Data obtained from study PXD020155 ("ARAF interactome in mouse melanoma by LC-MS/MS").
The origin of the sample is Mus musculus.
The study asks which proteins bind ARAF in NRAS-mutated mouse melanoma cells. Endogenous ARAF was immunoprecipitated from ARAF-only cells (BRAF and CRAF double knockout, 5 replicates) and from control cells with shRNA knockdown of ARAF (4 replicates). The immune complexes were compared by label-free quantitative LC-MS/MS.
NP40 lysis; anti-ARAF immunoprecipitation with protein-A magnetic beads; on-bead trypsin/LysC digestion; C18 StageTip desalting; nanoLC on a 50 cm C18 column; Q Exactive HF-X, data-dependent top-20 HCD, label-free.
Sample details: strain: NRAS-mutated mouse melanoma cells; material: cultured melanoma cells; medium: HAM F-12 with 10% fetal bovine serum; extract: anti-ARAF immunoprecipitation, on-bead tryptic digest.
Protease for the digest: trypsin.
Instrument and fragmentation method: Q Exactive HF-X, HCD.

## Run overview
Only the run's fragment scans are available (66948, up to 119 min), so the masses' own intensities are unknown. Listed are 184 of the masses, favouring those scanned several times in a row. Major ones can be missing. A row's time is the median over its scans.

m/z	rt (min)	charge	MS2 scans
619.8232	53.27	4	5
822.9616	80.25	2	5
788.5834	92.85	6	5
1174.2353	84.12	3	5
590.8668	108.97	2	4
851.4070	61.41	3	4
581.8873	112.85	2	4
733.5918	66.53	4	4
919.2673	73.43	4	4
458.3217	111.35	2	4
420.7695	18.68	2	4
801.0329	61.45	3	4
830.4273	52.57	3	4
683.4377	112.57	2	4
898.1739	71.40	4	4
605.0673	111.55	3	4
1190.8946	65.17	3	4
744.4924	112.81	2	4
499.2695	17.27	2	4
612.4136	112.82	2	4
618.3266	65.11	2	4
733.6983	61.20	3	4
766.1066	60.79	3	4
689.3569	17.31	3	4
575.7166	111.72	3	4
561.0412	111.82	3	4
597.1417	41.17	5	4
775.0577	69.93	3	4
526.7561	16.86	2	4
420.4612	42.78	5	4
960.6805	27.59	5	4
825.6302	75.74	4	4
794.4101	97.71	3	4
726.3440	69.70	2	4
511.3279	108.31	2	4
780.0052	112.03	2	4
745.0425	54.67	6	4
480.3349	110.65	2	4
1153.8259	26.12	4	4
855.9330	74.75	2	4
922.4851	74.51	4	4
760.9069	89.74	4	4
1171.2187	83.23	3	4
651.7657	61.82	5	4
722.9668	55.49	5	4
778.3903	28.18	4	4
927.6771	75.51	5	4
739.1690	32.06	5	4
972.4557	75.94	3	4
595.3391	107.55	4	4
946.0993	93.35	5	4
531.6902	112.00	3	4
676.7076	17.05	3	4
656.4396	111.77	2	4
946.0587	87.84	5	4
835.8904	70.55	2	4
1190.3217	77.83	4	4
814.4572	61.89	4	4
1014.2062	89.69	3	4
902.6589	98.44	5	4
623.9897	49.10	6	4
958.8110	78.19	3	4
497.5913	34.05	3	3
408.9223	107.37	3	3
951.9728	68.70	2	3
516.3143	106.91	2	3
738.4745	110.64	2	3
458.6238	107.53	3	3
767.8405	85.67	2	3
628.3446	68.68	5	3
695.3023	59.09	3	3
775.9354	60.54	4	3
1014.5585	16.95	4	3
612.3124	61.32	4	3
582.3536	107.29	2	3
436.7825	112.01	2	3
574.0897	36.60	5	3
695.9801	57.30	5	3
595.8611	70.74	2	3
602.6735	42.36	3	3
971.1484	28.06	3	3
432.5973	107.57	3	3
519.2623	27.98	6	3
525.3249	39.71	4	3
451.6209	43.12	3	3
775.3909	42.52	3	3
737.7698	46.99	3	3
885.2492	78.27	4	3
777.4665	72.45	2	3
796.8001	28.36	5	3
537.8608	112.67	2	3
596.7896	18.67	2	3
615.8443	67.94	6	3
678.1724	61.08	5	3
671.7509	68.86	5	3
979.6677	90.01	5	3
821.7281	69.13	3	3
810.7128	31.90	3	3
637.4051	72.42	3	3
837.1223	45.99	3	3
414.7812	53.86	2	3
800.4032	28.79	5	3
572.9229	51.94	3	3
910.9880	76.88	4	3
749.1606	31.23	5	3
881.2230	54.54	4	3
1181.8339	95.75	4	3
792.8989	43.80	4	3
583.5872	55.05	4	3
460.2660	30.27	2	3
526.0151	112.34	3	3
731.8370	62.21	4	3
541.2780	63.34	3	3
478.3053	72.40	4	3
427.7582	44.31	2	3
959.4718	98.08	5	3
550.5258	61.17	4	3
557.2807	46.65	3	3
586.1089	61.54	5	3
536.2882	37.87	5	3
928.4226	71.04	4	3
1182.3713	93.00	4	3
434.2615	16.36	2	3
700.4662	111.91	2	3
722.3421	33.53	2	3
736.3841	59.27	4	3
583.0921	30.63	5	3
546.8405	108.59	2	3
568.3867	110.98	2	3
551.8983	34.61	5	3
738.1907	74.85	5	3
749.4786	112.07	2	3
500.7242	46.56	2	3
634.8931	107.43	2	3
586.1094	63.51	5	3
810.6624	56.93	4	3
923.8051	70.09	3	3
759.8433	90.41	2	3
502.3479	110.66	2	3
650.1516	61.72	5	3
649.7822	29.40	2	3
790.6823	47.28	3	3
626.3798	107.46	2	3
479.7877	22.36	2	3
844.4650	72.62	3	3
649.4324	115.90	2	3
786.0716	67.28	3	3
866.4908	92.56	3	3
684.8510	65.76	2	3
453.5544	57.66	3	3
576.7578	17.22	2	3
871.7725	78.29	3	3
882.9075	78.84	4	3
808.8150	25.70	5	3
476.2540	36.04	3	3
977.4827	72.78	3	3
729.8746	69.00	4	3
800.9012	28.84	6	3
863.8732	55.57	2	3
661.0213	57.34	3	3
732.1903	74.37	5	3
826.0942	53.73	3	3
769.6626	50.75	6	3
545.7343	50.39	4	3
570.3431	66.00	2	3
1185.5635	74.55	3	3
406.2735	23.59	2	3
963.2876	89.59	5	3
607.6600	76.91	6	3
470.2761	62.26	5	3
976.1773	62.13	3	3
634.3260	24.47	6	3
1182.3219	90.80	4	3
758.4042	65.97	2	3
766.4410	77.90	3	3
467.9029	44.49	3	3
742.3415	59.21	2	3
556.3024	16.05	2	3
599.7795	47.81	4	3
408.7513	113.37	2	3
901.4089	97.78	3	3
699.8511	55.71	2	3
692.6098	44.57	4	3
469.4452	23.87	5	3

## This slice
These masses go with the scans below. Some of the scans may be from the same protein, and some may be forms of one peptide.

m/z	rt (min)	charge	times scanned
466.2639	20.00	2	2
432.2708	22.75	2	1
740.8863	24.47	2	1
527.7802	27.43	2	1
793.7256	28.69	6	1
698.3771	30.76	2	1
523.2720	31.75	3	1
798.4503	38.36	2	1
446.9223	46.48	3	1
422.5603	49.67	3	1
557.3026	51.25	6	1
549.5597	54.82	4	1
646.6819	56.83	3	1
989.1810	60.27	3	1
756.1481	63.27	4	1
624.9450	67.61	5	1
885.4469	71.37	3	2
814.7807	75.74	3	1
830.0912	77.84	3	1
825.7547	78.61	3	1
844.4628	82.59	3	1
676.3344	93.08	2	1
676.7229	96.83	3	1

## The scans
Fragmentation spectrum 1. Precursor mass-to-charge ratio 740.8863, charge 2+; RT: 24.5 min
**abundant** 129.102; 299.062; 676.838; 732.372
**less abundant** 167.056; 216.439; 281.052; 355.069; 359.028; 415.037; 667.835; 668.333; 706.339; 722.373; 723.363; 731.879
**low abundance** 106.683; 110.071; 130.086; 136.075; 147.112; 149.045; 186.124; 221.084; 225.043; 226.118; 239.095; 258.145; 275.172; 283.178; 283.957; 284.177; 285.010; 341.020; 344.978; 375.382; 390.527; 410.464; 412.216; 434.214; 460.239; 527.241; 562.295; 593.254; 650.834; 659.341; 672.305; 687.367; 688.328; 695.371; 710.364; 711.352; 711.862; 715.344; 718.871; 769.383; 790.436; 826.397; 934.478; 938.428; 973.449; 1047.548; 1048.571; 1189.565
Candidate: YNRISREWTQK (very high)
Identified fragments: p-NH3++ 732.372, y1-H2O 129.102, p-H2O++ 731.879, b10++ isotope 668.333, b10++ 667.835, y1 147.112, y4 562.295, y8 1047.548, b3 434.214, y2-NH3 258.145, b7++ 460.239, y7 934.478, y1-NH3 130.086, imm. Y 136.075, b6 790.436, b9-NH3 1189.565, y10-NH3++ 650.834, y2 275.172

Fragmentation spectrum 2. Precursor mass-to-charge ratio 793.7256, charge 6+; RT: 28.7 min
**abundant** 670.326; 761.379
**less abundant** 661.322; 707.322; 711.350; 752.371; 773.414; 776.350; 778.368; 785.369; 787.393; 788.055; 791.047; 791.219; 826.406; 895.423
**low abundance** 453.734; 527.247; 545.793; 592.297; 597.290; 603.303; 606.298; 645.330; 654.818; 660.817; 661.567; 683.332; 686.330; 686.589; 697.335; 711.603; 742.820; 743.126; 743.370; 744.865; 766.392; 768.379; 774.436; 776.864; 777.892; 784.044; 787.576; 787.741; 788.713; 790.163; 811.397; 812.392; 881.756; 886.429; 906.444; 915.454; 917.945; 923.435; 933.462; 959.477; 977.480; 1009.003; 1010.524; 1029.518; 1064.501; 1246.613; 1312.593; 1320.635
Candidate: no confident match

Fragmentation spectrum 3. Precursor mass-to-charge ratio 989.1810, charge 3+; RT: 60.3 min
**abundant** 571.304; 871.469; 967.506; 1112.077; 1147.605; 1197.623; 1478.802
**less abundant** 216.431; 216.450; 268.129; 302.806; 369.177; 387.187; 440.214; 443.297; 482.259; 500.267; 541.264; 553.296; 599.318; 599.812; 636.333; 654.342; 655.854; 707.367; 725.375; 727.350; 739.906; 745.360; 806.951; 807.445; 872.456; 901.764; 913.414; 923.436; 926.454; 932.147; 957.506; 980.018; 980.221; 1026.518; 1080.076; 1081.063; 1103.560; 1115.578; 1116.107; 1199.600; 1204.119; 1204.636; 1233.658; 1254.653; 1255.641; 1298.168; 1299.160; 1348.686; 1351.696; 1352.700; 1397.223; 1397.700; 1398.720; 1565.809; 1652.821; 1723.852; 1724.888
Candidate: TAPTSTIAPGVVM(+15.99)ASSPALPTQPAEEAARK (high)
Identified fragments: y22++ 1112.077, y11 1197.623, y23++ 1147.605, y8 871.469, y14 1478.802, y11++ 599.318, y9++ 500.267, y22-CH4SO++ 1080.076, y14++ 739.906, b8-H2O 725.375, y20-NH3++ 1026.518, y26++ 1298.168, b7-H2O 654.342, y24++ 1204.119, y15 1565.809, int PTST 387.187, y25++ 1254.653, y27++ 1348.686, y12++ 655.854, b6-H2O 541.264, b5-H2O 440.214, y22-NH3++ 1103.560, y28++ 1397.223

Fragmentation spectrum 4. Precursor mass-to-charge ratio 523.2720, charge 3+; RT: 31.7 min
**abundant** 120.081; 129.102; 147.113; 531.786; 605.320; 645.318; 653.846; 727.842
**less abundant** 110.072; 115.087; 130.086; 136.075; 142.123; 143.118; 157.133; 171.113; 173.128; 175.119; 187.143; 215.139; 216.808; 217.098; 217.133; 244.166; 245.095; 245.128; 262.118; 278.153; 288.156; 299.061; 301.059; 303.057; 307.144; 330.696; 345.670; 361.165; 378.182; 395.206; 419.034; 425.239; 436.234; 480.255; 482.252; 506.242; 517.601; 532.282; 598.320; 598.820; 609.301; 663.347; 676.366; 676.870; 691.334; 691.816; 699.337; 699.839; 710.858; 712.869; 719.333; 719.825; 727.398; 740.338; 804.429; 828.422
Candidate: FNPFVTSDRSKNR (very high)
Identified fragments: y11++ 653.846, imm. F 120.081, y9++ 531.786, y11+++ 436.234, y8++ 482.252, b2 262.118, b2-NH3 245.095, y1 175.119, int VTS 288.156, b4 506.242, y5++ 330.696, p-NH3+++ 517.601

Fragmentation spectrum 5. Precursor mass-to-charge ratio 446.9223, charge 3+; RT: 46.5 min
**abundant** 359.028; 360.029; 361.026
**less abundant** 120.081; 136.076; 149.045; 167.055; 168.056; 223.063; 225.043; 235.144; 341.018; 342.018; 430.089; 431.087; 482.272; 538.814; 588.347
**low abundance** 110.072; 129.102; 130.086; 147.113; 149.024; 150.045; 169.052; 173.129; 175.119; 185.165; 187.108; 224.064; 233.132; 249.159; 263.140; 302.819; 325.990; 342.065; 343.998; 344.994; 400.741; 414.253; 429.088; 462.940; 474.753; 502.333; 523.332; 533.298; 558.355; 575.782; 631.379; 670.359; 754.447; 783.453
Candidate: YVIYIERVQR (very high)
Identified fragments: y8++ 538.814, imm. Y 136.076, a2 235.144, y7++ 482.272, y9++ 588.347, y1 175.119, b2 263.140, y6-NH3 783.453, y5-NH3 670.359, y6++ 400.741

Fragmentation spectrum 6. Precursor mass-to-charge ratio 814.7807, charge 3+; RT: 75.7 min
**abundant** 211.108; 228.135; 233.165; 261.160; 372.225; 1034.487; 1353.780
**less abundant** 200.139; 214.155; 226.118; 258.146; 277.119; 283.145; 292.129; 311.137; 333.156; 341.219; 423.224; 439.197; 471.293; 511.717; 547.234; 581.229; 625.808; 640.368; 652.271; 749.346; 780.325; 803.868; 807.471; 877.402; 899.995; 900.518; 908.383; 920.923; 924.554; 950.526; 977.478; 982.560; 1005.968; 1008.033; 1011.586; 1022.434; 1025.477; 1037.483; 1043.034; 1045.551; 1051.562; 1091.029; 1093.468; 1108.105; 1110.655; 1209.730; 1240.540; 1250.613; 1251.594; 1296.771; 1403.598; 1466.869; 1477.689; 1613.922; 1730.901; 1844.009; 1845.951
Candidate: VQISDTGQFLGSVVSPDKIVPQK (very high)
Identified fragments: b2 228.135, y3 372.225, int FL-CO 233.165, int FL 261.160, y13 1353.780, b2-NH3 211.108, y10 1110.655, y9 1011.586, y21++ 1108.105, y8 924.554, y20++ 1051.562, int PQ 226.118, y14 1466.869, y12-NH3++ 640.368, a2 200.139, b3 341.219, y4 471.293, y11 1209.730, y18++ 950.526, y15++ 807.471, y15 1613.922, y2-NH3 258.146, int GQF 333.156

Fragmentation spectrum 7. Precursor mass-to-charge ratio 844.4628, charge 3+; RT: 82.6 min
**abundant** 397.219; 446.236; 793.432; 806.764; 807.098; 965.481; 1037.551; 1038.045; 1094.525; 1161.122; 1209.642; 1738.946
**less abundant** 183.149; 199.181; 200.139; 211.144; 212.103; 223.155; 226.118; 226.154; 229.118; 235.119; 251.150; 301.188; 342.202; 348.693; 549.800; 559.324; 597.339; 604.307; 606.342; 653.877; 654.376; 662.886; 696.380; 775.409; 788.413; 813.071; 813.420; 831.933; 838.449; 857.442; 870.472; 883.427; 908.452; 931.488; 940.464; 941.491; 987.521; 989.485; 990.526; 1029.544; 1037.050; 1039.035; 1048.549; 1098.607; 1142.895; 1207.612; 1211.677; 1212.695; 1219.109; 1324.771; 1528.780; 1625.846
Candidate: IPSAELRPLFSILEGDPHISSPR (very high)
Identified fragments: y7 793.432, y7++ 397.219, y22+++ isotope 807.098, y10 1094.525, y22+++ 806.764, y9 965.481, y4 446.236, y21++ 1161.122, b16 1738.946, y22++ 1209.642, y5 559.324, b11++ 606.342, b11 1211.677, y11 1207.612, int PH 235.119, b11-H2O++ 597.339, int HI 251.150, b12 1324.771, y6++ 348.693, b12-NH3++ 654.376, b12-H2O++ 653.877, b12++ 662.886, y11++ 604.307, y8 908.452, y6 696.380, p-H2O+++ 838.449, b2 211.144, a2 183.149, int HI-CO 223.155

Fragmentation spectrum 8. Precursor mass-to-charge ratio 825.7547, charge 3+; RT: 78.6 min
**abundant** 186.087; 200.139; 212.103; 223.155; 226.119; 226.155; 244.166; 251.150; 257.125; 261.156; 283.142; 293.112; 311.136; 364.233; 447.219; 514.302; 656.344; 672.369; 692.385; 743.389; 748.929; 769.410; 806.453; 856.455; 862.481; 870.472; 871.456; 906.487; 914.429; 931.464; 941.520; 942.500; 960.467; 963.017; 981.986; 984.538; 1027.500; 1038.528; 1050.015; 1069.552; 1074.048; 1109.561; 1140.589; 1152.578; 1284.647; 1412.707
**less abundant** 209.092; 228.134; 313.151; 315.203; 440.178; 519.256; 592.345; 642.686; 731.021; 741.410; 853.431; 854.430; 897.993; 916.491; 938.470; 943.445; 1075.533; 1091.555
Candidate: ANAAALTPEQRDWTFDLLTGQR via the M+1 peak (high)
Identified fragments: y15++ 931.464, y17++ 1038.528, b2 186.087, y18++ 1074.048, y16++ 981.986, y19++ 1109.561, b3 257.125, b4-NH3 311.136

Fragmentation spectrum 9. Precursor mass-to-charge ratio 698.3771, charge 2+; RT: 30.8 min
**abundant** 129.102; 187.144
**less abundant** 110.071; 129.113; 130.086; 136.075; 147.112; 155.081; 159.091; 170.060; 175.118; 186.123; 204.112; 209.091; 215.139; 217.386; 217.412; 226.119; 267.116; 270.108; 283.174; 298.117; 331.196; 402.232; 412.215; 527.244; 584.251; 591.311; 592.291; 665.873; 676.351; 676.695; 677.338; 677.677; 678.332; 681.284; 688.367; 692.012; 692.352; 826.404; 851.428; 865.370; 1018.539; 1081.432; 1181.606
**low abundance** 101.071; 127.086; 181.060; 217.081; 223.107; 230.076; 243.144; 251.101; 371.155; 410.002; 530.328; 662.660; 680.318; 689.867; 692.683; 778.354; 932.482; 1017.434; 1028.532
Candidate: TIYSSSNLKAPSK (very high)
Identified fragments: y1-H2O 129.102, a2 187.144, b2 215.139, imm. Y 136.075, y11++ 591.311, y11 1181.606, y1 147.112, y1-NH3 130.086, y10 1018.539, y3 331.196, y4 402.232, y5 530.328, p-NH3++ 689.867

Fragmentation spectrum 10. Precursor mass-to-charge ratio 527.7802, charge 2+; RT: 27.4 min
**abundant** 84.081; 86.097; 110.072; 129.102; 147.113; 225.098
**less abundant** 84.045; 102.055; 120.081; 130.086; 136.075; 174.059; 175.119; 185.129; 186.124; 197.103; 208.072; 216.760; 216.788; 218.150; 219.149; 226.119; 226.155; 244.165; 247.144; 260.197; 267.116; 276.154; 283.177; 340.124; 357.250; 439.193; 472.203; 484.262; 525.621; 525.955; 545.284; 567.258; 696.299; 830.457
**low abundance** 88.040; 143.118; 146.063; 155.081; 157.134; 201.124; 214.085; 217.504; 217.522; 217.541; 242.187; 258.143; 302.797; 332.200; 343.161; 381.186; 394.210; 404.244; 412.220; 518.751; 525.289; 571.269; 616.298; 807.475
Candidate: SHDVQEVLK (very high)
Identified fragments: y1-H2O 129.102, imm. K-NH3 84.081, imm. L/I 86.097, b2 225.098, y1 147.113, imm. H 110.072, y1-NH3 130.086, imm. E 102.055, b3 340.124, imm. E-H2O 84.045, y8++ 484.262, y7 830.457, y2 260.197, a2 197.103, b5 567.258, int DVQE 472.203, b6 696.299, b4 439.193, imm. D 88.040, int DVQ 343.161, y2-H2O 242.187

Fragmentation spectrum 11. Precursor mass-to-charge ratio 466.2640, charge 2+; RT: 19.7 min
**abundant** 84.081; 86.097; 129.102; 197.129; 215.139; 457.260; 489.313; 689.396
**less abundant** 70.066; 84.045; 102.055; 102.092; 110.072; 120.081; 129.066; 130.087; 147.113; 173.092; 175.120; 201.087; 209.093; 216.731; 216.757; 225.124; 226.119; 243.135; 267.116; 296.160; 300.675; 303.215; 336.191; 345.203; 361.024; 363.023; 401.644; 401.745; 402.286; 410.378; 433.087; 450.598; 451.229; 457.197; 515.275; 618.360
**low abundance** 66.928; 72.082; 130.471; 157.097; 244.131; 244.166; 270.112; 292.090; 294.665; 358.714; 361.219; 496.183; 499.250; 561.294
Candidate: EIAESVRK (high); alternatively ELAESVRK (very low)
Identified fragments for the leading candidate: a2 215.139, y1-H2O 129.102, y6 689.396, imm. K-NH3 84.081, p-H2O++ 457.260, y4 489.313, imm. L/I 86.097, y5 618.360, y6++ 345.203, y1 147.113, b2 243.135, int AE 201.087, b3-H2O 296.160, a1 102.055, y5-H2O++ 300.675, imm. E-H2O 84.045, y7++ 401.745, int AE-CO 173.092, y1-NH3 130.087, y3 402.286, b2-H2O 225.124, y2 303.215, y6-H2O++ 336.191, imm. V 72.082

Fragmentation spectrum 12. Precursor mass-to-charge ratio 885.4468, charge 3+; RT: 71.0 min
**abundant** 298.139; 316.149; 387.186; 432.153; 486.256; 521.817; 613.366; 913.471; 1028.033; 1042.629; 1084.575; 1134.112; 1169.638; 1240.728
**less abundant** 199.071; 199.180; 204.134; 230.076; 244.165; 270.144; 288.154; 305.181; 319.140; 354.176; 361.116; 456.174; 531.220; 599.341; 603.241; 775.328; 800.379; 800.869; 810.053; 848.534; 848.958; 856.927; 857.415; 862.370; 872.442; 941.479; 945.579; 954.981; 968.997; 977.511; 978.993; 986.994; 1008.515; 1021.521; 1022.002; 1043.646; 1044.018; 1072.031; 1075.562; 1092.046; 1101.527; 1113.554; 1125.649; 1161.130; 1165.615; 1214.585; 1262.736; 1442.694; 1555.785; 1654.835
Candidate: unknown
Seems to contain ions of: NDMAVPTPPPPPVLPTK [z=2] - b2 230.076, b3 361.116, b4 432.153, b5 531.220, y9 945.579, y10 1042.629, b12 1214.585, y12 1240.728

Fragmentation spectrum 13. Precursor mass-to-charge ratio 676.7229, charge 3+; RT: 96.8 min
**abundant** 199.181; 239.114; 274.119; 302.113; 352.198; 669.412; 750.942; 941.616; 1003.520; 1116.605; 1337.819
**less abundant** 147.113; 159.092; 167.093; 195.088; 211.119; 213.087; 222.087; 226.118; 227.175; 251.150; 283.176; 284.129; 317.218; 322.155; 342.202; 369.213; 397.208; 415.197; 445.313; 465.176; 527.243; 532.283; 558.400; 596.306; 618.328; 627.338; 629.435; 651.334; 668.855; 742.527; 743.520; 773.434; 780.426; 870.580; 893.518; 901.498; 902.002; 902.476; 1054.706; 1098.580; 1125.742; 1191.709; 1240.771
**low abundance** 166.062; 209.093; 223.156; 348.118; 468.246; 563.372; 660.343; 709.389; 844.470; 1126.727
Candidate: IIDWYPDAIAQLALKGLK (very high)
Identified fragments: y13++ 669.412, a2 199.181, y13 1337.819, int DW 302.113, y9 941.616, int DW-CO 274.119, y14++ 750.942, b3 342.202, b2 227.175, y6 629.435, imm. W 159.092, y8 870.580, y10 1054.706, y7 742.527, y3 317.218, int IDW 415.197, y11 1125.742, int PD 213.087, y12 1240.771, int PDAI 397.208, y4 445.313, y5 558.400, int DWY 465.176, y16++ isotope 902.002, y1 147.113, y16++ 901.498, int PDAIAQ 596.306, int PDAIA 468.246, y11++ 563.372

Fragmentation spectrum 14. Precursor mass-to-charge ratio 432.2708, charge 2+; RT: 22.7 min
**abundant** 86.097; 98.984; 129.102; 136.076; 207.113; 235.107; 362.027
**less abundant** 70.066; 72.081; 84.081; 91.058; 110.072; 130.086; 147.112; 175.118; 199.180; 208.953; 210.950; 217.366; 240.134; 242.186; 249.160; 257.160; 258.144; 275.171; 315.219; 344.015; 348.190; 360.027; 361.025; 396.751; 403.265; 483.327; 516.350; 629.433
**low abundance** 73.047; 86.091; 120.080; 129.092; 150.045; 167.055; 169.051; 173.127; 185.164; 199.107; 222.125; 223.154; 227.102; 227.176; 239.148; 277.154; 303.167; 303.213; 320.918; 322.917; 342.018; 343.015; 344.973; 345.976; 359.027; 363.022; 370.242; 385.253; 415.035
Candidate: AYLIKQK (very high)
Identified fragments: a2 207.113, imm. Y 136.076, y1-H2O 129.102, b2 235.107, imm. L/I 86.097, imm. K-NH3 84.081, y5 629.433, y3 403.265, y4 516.350, y2 275.171, y6++ 396.751, y2-NH3 258.144, y1 147.112, y5++ 315.219, y2-H2O 257.160, y1-NH3 130.086, b3 348.190, int YL-CO 249.160, int IK 242.186, int LI-CO 199.180, int LIKQ 483.327, int YL 277.154, int IKQ 370.242, y3-H2O 385.253, int LI 227.176

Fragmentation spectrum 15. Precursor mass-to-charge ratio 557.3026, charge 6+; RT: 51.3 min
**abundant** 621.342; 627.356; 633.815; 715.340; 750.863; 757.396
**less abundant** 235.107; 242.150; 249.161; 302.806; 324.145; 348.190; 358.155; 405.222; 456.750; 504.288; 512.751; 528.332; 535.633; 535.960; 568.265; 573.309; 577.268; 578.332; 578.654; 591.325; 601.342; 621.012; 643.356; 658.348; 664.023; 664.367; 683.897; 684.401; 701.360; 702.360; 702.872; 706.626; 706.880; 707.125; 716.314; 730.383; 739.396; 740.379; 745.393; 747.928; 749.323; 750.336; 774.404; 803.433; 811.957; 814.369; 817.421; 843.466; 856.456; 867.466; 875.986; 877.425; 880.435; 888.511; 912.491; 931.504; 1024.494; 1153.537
Candidate: LIGTMPGIHVSPEQQQQQLHSLREQVRTK (low)
Identified fragments: y10++ 627.356, y13++ 811.957, y12++ 747.928, y11++ isotope 684.401, y11++ 683.897, y14++ 875.986, y14-NH3++ 867.466, y15-NH3++ 931.504
Apparently also in the isolation window: GIAYIEFKSEADAEK [z=3] - b3 242.150, y8 877.425, y9 1024.494, y10 1153.537

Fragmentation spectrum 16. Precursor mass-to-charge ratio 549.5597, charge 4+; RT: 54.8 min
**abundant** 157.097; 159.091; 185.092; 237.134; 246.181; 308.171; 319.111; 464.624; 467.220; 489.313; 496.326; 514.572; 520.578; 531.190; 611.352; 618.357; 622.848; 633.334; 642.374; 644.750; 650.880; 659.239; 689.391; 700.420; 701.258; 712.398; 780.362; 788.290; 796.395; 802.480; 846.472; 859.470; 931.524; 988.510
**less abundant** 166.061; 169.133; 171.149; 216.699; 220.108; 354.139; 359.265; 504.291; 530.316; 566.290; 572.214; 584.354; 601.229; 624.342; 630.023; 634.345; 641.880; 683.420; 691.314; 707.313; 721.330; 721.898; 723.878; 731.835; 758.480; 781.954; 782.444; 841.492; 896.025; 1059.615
Relative to scan 11, this peptide measures about 1263.70 Da heavier. The peaks in common include scan 11's y4, y5 and y6.
Candidate: VHAPVEYVQIKEIAESVRK (very high)
Identified fragments: b2 237.134, b3 308.171, b6 633.334, y11-NH3++ 642.374, y6 689.391, b7 796.395, y4 489.313, y8 931.524, y5 618.357, y14++ 846.472, y12++ 700.420, y7 802.480, y11++ 650.880, y13++ 781.954, y9 1059.615, y16+++ 630.023, y11-H2O++ 641.880, b5 504.291, y9++ 530.316, b11-NH3++ 624.342

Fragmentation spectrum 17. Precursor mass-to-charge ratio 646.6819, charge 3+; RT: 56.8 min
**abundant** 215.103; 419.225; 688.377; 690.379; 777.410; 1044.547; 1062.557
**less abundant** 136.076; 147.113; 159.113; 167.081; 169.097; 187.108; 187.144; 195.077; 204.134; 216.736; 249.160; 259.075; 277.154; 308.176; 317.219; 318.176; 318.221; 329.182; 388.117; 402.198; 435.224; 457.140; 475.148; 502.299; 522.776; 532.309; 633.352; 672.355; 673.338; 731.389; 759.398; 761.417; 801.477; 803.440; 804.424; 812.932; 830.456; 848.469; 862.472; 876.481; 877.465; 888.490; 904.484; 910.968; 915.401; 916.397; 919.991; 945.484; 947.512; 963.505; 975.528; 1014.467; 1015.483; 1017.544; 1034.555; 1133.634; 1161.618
Candidate: VDVYRLGTASVSGTITNGK (very high)
Identified fragments: y8 777.410, y7 690.379, b10-H2O 1044.547, y4 419.225, b10 1062.557, b2 215.103, a2 187.108, y6 633.352, y3 318.176, y2 204.134, y10 963.505, imm. Y 136.076, y5 532.309, b9 975.528, y9 876.481, y17++ 862.472, y8-H2O 759.398, int ITN 329.182, y18++ 919.991, a11 1133.634, y11 1034.555, y16++ 812.932, y1 147.113, b10-H2O++ 522.776, y4-NH3 402.198, b8 904.484, b11 1161.618, b7 803.440, y16-NH3++ 804.424, y18-H2O++ 910.968, y6-H2O++ 308.176

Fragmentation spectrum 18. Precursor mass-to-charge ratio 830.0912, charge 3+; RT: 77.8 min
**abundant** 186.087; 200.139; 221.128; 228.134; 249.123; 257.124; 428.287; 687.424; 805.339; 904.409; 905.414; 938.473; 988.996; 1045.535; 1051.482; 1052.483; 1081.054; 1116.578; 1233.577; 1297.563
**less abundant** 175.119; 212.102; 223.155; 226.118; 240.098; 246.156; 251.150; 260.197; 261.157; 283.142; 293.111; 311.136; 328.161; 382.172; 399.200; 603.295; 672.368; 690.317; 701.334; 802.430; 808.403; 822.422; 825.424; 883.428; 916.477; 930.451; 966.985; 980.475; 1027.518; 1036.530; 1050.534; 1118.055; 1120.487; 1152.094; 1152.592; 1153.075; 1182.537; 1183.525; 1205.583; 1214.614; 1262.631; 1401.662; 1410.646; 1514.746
Candidate: ANAAALTPEQREWTFDLLTGQR (high)
Identified fragments: y15++ 938.473, y18++ 1081.054, y16++ 988.996, y17++ 1045.535, b3 257.124, b2 186.087, y19++ 1116.578, y6 687.424, y20++ isotope 1152.592, b4 328.161, b4-NH3 311.136, y20++ 1152.094, y13++ 825.424, b5-NH3 382.172, b5 399.200, y16-NH3++ 980.475, y1 175.119, y7 802.430, b3-NH3 240.098, y17-H2O++ 1036.530

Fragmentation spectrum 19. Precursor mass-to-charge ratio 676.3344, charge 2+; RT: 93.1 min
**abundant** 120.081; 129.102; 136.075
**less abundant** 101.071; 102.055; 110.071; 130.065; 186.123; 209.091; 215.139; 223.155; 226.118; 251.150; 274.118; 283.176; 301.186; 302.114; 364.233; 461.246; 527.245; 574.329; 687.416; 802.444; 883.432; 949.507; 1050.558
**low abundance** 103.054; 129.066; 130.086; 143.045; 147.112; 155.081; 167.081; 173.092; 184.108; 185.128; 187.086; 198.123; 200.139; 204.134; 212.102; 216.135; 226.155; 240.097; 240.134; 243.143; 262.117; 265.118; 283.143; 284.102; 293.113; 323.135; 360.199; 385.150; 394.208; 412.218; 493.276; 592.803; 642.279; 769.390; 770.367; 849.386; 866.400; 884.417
Candidate: DWTFDLLTGQR (very high)
Identified fragments: imm. F 120.081, a2 274.118, y9 1050.558, y7 802.444, y8 949.507, b2 302.114, imm. Q 101.071, y4 461.246, y6 687.416, y5 574.329, b3-H2O 385.150, y3 360.199, b2-H2O 284.102

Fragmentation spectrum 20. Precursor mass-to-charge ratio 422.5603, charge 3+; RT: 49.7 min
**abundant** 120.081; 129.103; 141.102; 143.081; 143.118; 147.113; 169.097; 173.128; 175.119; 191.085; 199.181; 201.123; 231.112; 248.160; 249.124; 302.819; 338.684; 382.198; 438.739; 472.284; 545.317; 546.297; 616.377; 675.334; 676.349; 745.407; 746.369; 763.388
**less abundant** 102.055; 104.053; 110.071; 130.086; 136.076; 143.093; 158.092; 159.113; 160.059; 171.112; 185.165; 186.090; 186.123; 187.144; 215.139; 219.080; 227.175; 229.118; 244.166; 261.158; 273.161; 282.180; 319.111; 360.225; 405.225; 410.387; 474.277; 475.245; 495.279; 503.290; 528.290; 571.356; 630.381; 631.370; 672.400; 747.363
Candidate: EFLLSMANRGK (very high)
Identified fragments: y5 545.317, y7 763.388, imm. F 120.081, y1-H2O 129.103, y7++ 382.198, y7-NH3 746.369, y1 147.113, y6 676.349, y8++ 438.739, a2 249.124, y6++ 338.684, y2-H2O 186.123, y4 474.277, y1-NH3 130.086, imm. M 104.053, b4 503.290, y5-NH3 528.290, y5++ 273.161, a1 102.055, y9++ 495.279

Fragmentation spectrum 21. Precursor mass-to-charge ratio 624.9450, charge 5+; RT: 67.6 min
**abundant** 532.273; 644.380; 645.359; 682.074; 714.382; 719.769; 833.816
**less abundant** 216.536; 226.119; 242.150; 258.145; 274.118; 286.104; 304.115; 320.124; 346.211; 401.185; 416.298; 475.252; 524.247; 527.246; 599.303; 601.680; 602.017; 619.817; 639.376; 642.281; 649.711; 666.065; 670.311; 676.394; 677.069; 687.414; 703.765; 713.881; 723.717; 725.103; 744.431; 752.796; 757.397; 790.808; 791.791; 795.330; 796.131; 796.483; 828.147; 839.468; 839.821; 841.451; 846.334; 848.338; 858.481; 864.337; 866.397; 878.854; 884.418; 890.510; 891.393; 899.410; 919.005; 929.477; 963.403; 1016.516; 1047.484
Candidate: unidentified

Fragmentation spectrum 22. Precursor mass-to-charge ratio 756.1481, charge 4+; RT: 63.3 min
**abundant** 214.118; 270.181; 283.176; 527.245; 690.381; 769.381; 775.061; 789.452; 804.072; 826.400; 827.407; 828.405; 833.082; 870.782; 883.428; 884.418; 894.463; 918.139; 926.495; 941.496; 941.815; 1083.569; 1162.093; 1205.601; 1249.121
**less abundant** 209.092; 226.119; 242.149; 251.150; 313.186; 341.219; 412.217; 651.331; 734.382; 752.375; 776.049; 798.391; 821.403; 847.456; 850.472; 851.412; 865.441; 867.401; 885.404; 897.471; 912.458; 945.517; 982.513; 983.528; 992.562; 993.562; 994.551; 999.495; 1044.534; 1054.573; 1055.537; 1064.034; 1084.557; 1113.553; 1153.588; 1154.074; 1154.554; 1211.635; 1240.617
Candidate: VVAAALSSPVEAARNFHNNFHVTAETLR (very high)
Identified fragments: y22+++ 833.082, y20++ 1162.093, y23+++ 870.782, y26+++ 941.815, y22++ 1249.121, y24+++ 894.463, y20+++ 775.061, b3 270.181, y25+++ 918.139, y21+++ 804.072, int AAA 214.118, y21++ 1205.601, y8 926.495, y7 789.452, y6 690.381, int VAAA 313.186, b4 341.219, int VAA 242.149, y17++ 999.495, y20-NH3++ 1153.588, y22-NH3++ 1240.617, y18++ 1064.034, y11++ 651.331, y19++ 1113.553

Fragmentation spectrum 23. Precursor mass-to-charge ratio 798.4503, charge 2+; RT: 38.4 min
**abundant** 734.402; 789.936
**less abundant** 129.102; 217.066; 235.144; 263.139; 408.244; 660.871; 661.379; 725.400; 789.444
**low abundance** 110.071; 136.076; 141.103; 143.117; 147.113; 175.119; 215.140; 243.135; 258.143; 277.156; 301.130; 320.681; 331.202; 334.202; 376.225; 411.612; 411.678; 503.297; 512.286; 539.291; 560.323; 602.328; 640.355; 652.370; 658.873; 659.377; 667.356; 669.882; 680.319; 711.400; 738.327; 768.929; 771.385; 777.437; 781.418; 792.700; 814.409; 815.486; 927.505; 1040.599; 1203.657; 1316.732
Candidate: YVIYIERVQREK (very high)
Identified fragments: p-NH3++ 789.936, b2 263.139, p-H2O++ 789.444, a2 235.144, y1-H2O 129.102, b10++ isotope 661.379, b10++ 660.871, b11++ 725.400, y6++ 408.244, b3 376.225, y9-NH3 1203.657, imm. Y 136.076, y5 659.377, y10-NH3++ 658.873, y10-NH3 1316.732, y7-NH3 927.505, y8-NH3 1040.599, y6 815.486, b6 781.418, int IE-CO 215.140, y1 147.113, int IY 277.156, int IE 243.135, b5 652.370, b4 539.291, y4 560.323, y9-NH3++ 602.328, y2-H2O 258.143

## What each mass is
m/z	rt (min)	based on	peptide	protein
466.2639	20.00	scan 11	EIAESVRK	gag-pol
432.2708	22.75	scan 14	AYLIKQK	gag-pol
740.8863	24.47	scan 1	YNRISREWTQK	Ube2d3
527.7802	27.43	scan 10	SHDVQEVLK	Rbm27
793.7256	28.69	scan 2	no label	-
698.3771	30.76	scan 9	TIYSSSNLKAPSK	Rbm27
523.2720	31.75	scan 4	FNPFVTSDRSKNR	Rpl26
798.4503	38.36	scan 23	YVIYIERVQREK	Rpl26
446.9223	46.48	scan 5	YVIYIERVQR	Rpl26
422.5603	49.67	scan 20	EFLLSMANRGK	Ppig
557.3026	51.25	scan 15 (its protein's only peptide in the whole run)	LIGTMPGIHVSPEQQQQQLHSLREQVRTK (uncertain)	Med9, if the peptide is right (rests on one peptide)
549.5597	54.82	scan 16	VHAPVEYVQIKEIAESVRK	gag-pol
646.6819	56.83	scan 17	VDVYRLGTASVSGTITNGK	Pak1ip1
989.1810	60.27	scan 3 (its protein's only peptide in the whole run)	TAPTSTIAPGVVM(+15.99)ASSPALPTQPAEEAARK	Creb1 (rests on one peptide)
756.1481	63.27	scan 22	VVAAALSSPVEAARNFHNNFHVTAETLR	gag-pol
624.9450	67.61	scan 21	no label	-
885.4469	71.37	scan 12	no label	-
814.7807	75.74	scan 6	VQISDTGQFLGSVVSPDKIVPQK	gag-pol
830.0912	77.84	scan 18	ANAAALTPEQREWTFDLLTGQR	a variant or close relative of gag-pol
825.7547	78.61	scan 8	ANAAALTPEQRDWTFDLLTGQR via the M+1 peak	gag-pol
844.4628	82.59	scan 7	IPSAELRPLFSILEGDPHISSPR	gag-pol
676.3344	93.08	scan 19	DWTFDLLTGQR	gag-pol
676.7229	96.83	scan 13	IIDWYPDAIAQLALKGLK	gag-pol

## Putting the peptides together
- Scans 4, 5 and 23: 3 peptides of Large ribosomal subunit protein uL24 (Rpl26, P61255). These scans cover residues 3-15 and 78-89 of its 145 residues.
- Scans 6, 7, 8, 11, 13, 14, 16, 18, 19 and 22: 10 peptides of Putative gag-pol protein (gag-pol, Q1W5W7) or of its close relatives.
- Scans 9 and 10: 2 peptides of RNA-binding protein 27 (Rbm27, Q5SFM8). These scans cover residues 788-800 and 807-815 of its 1060 residues.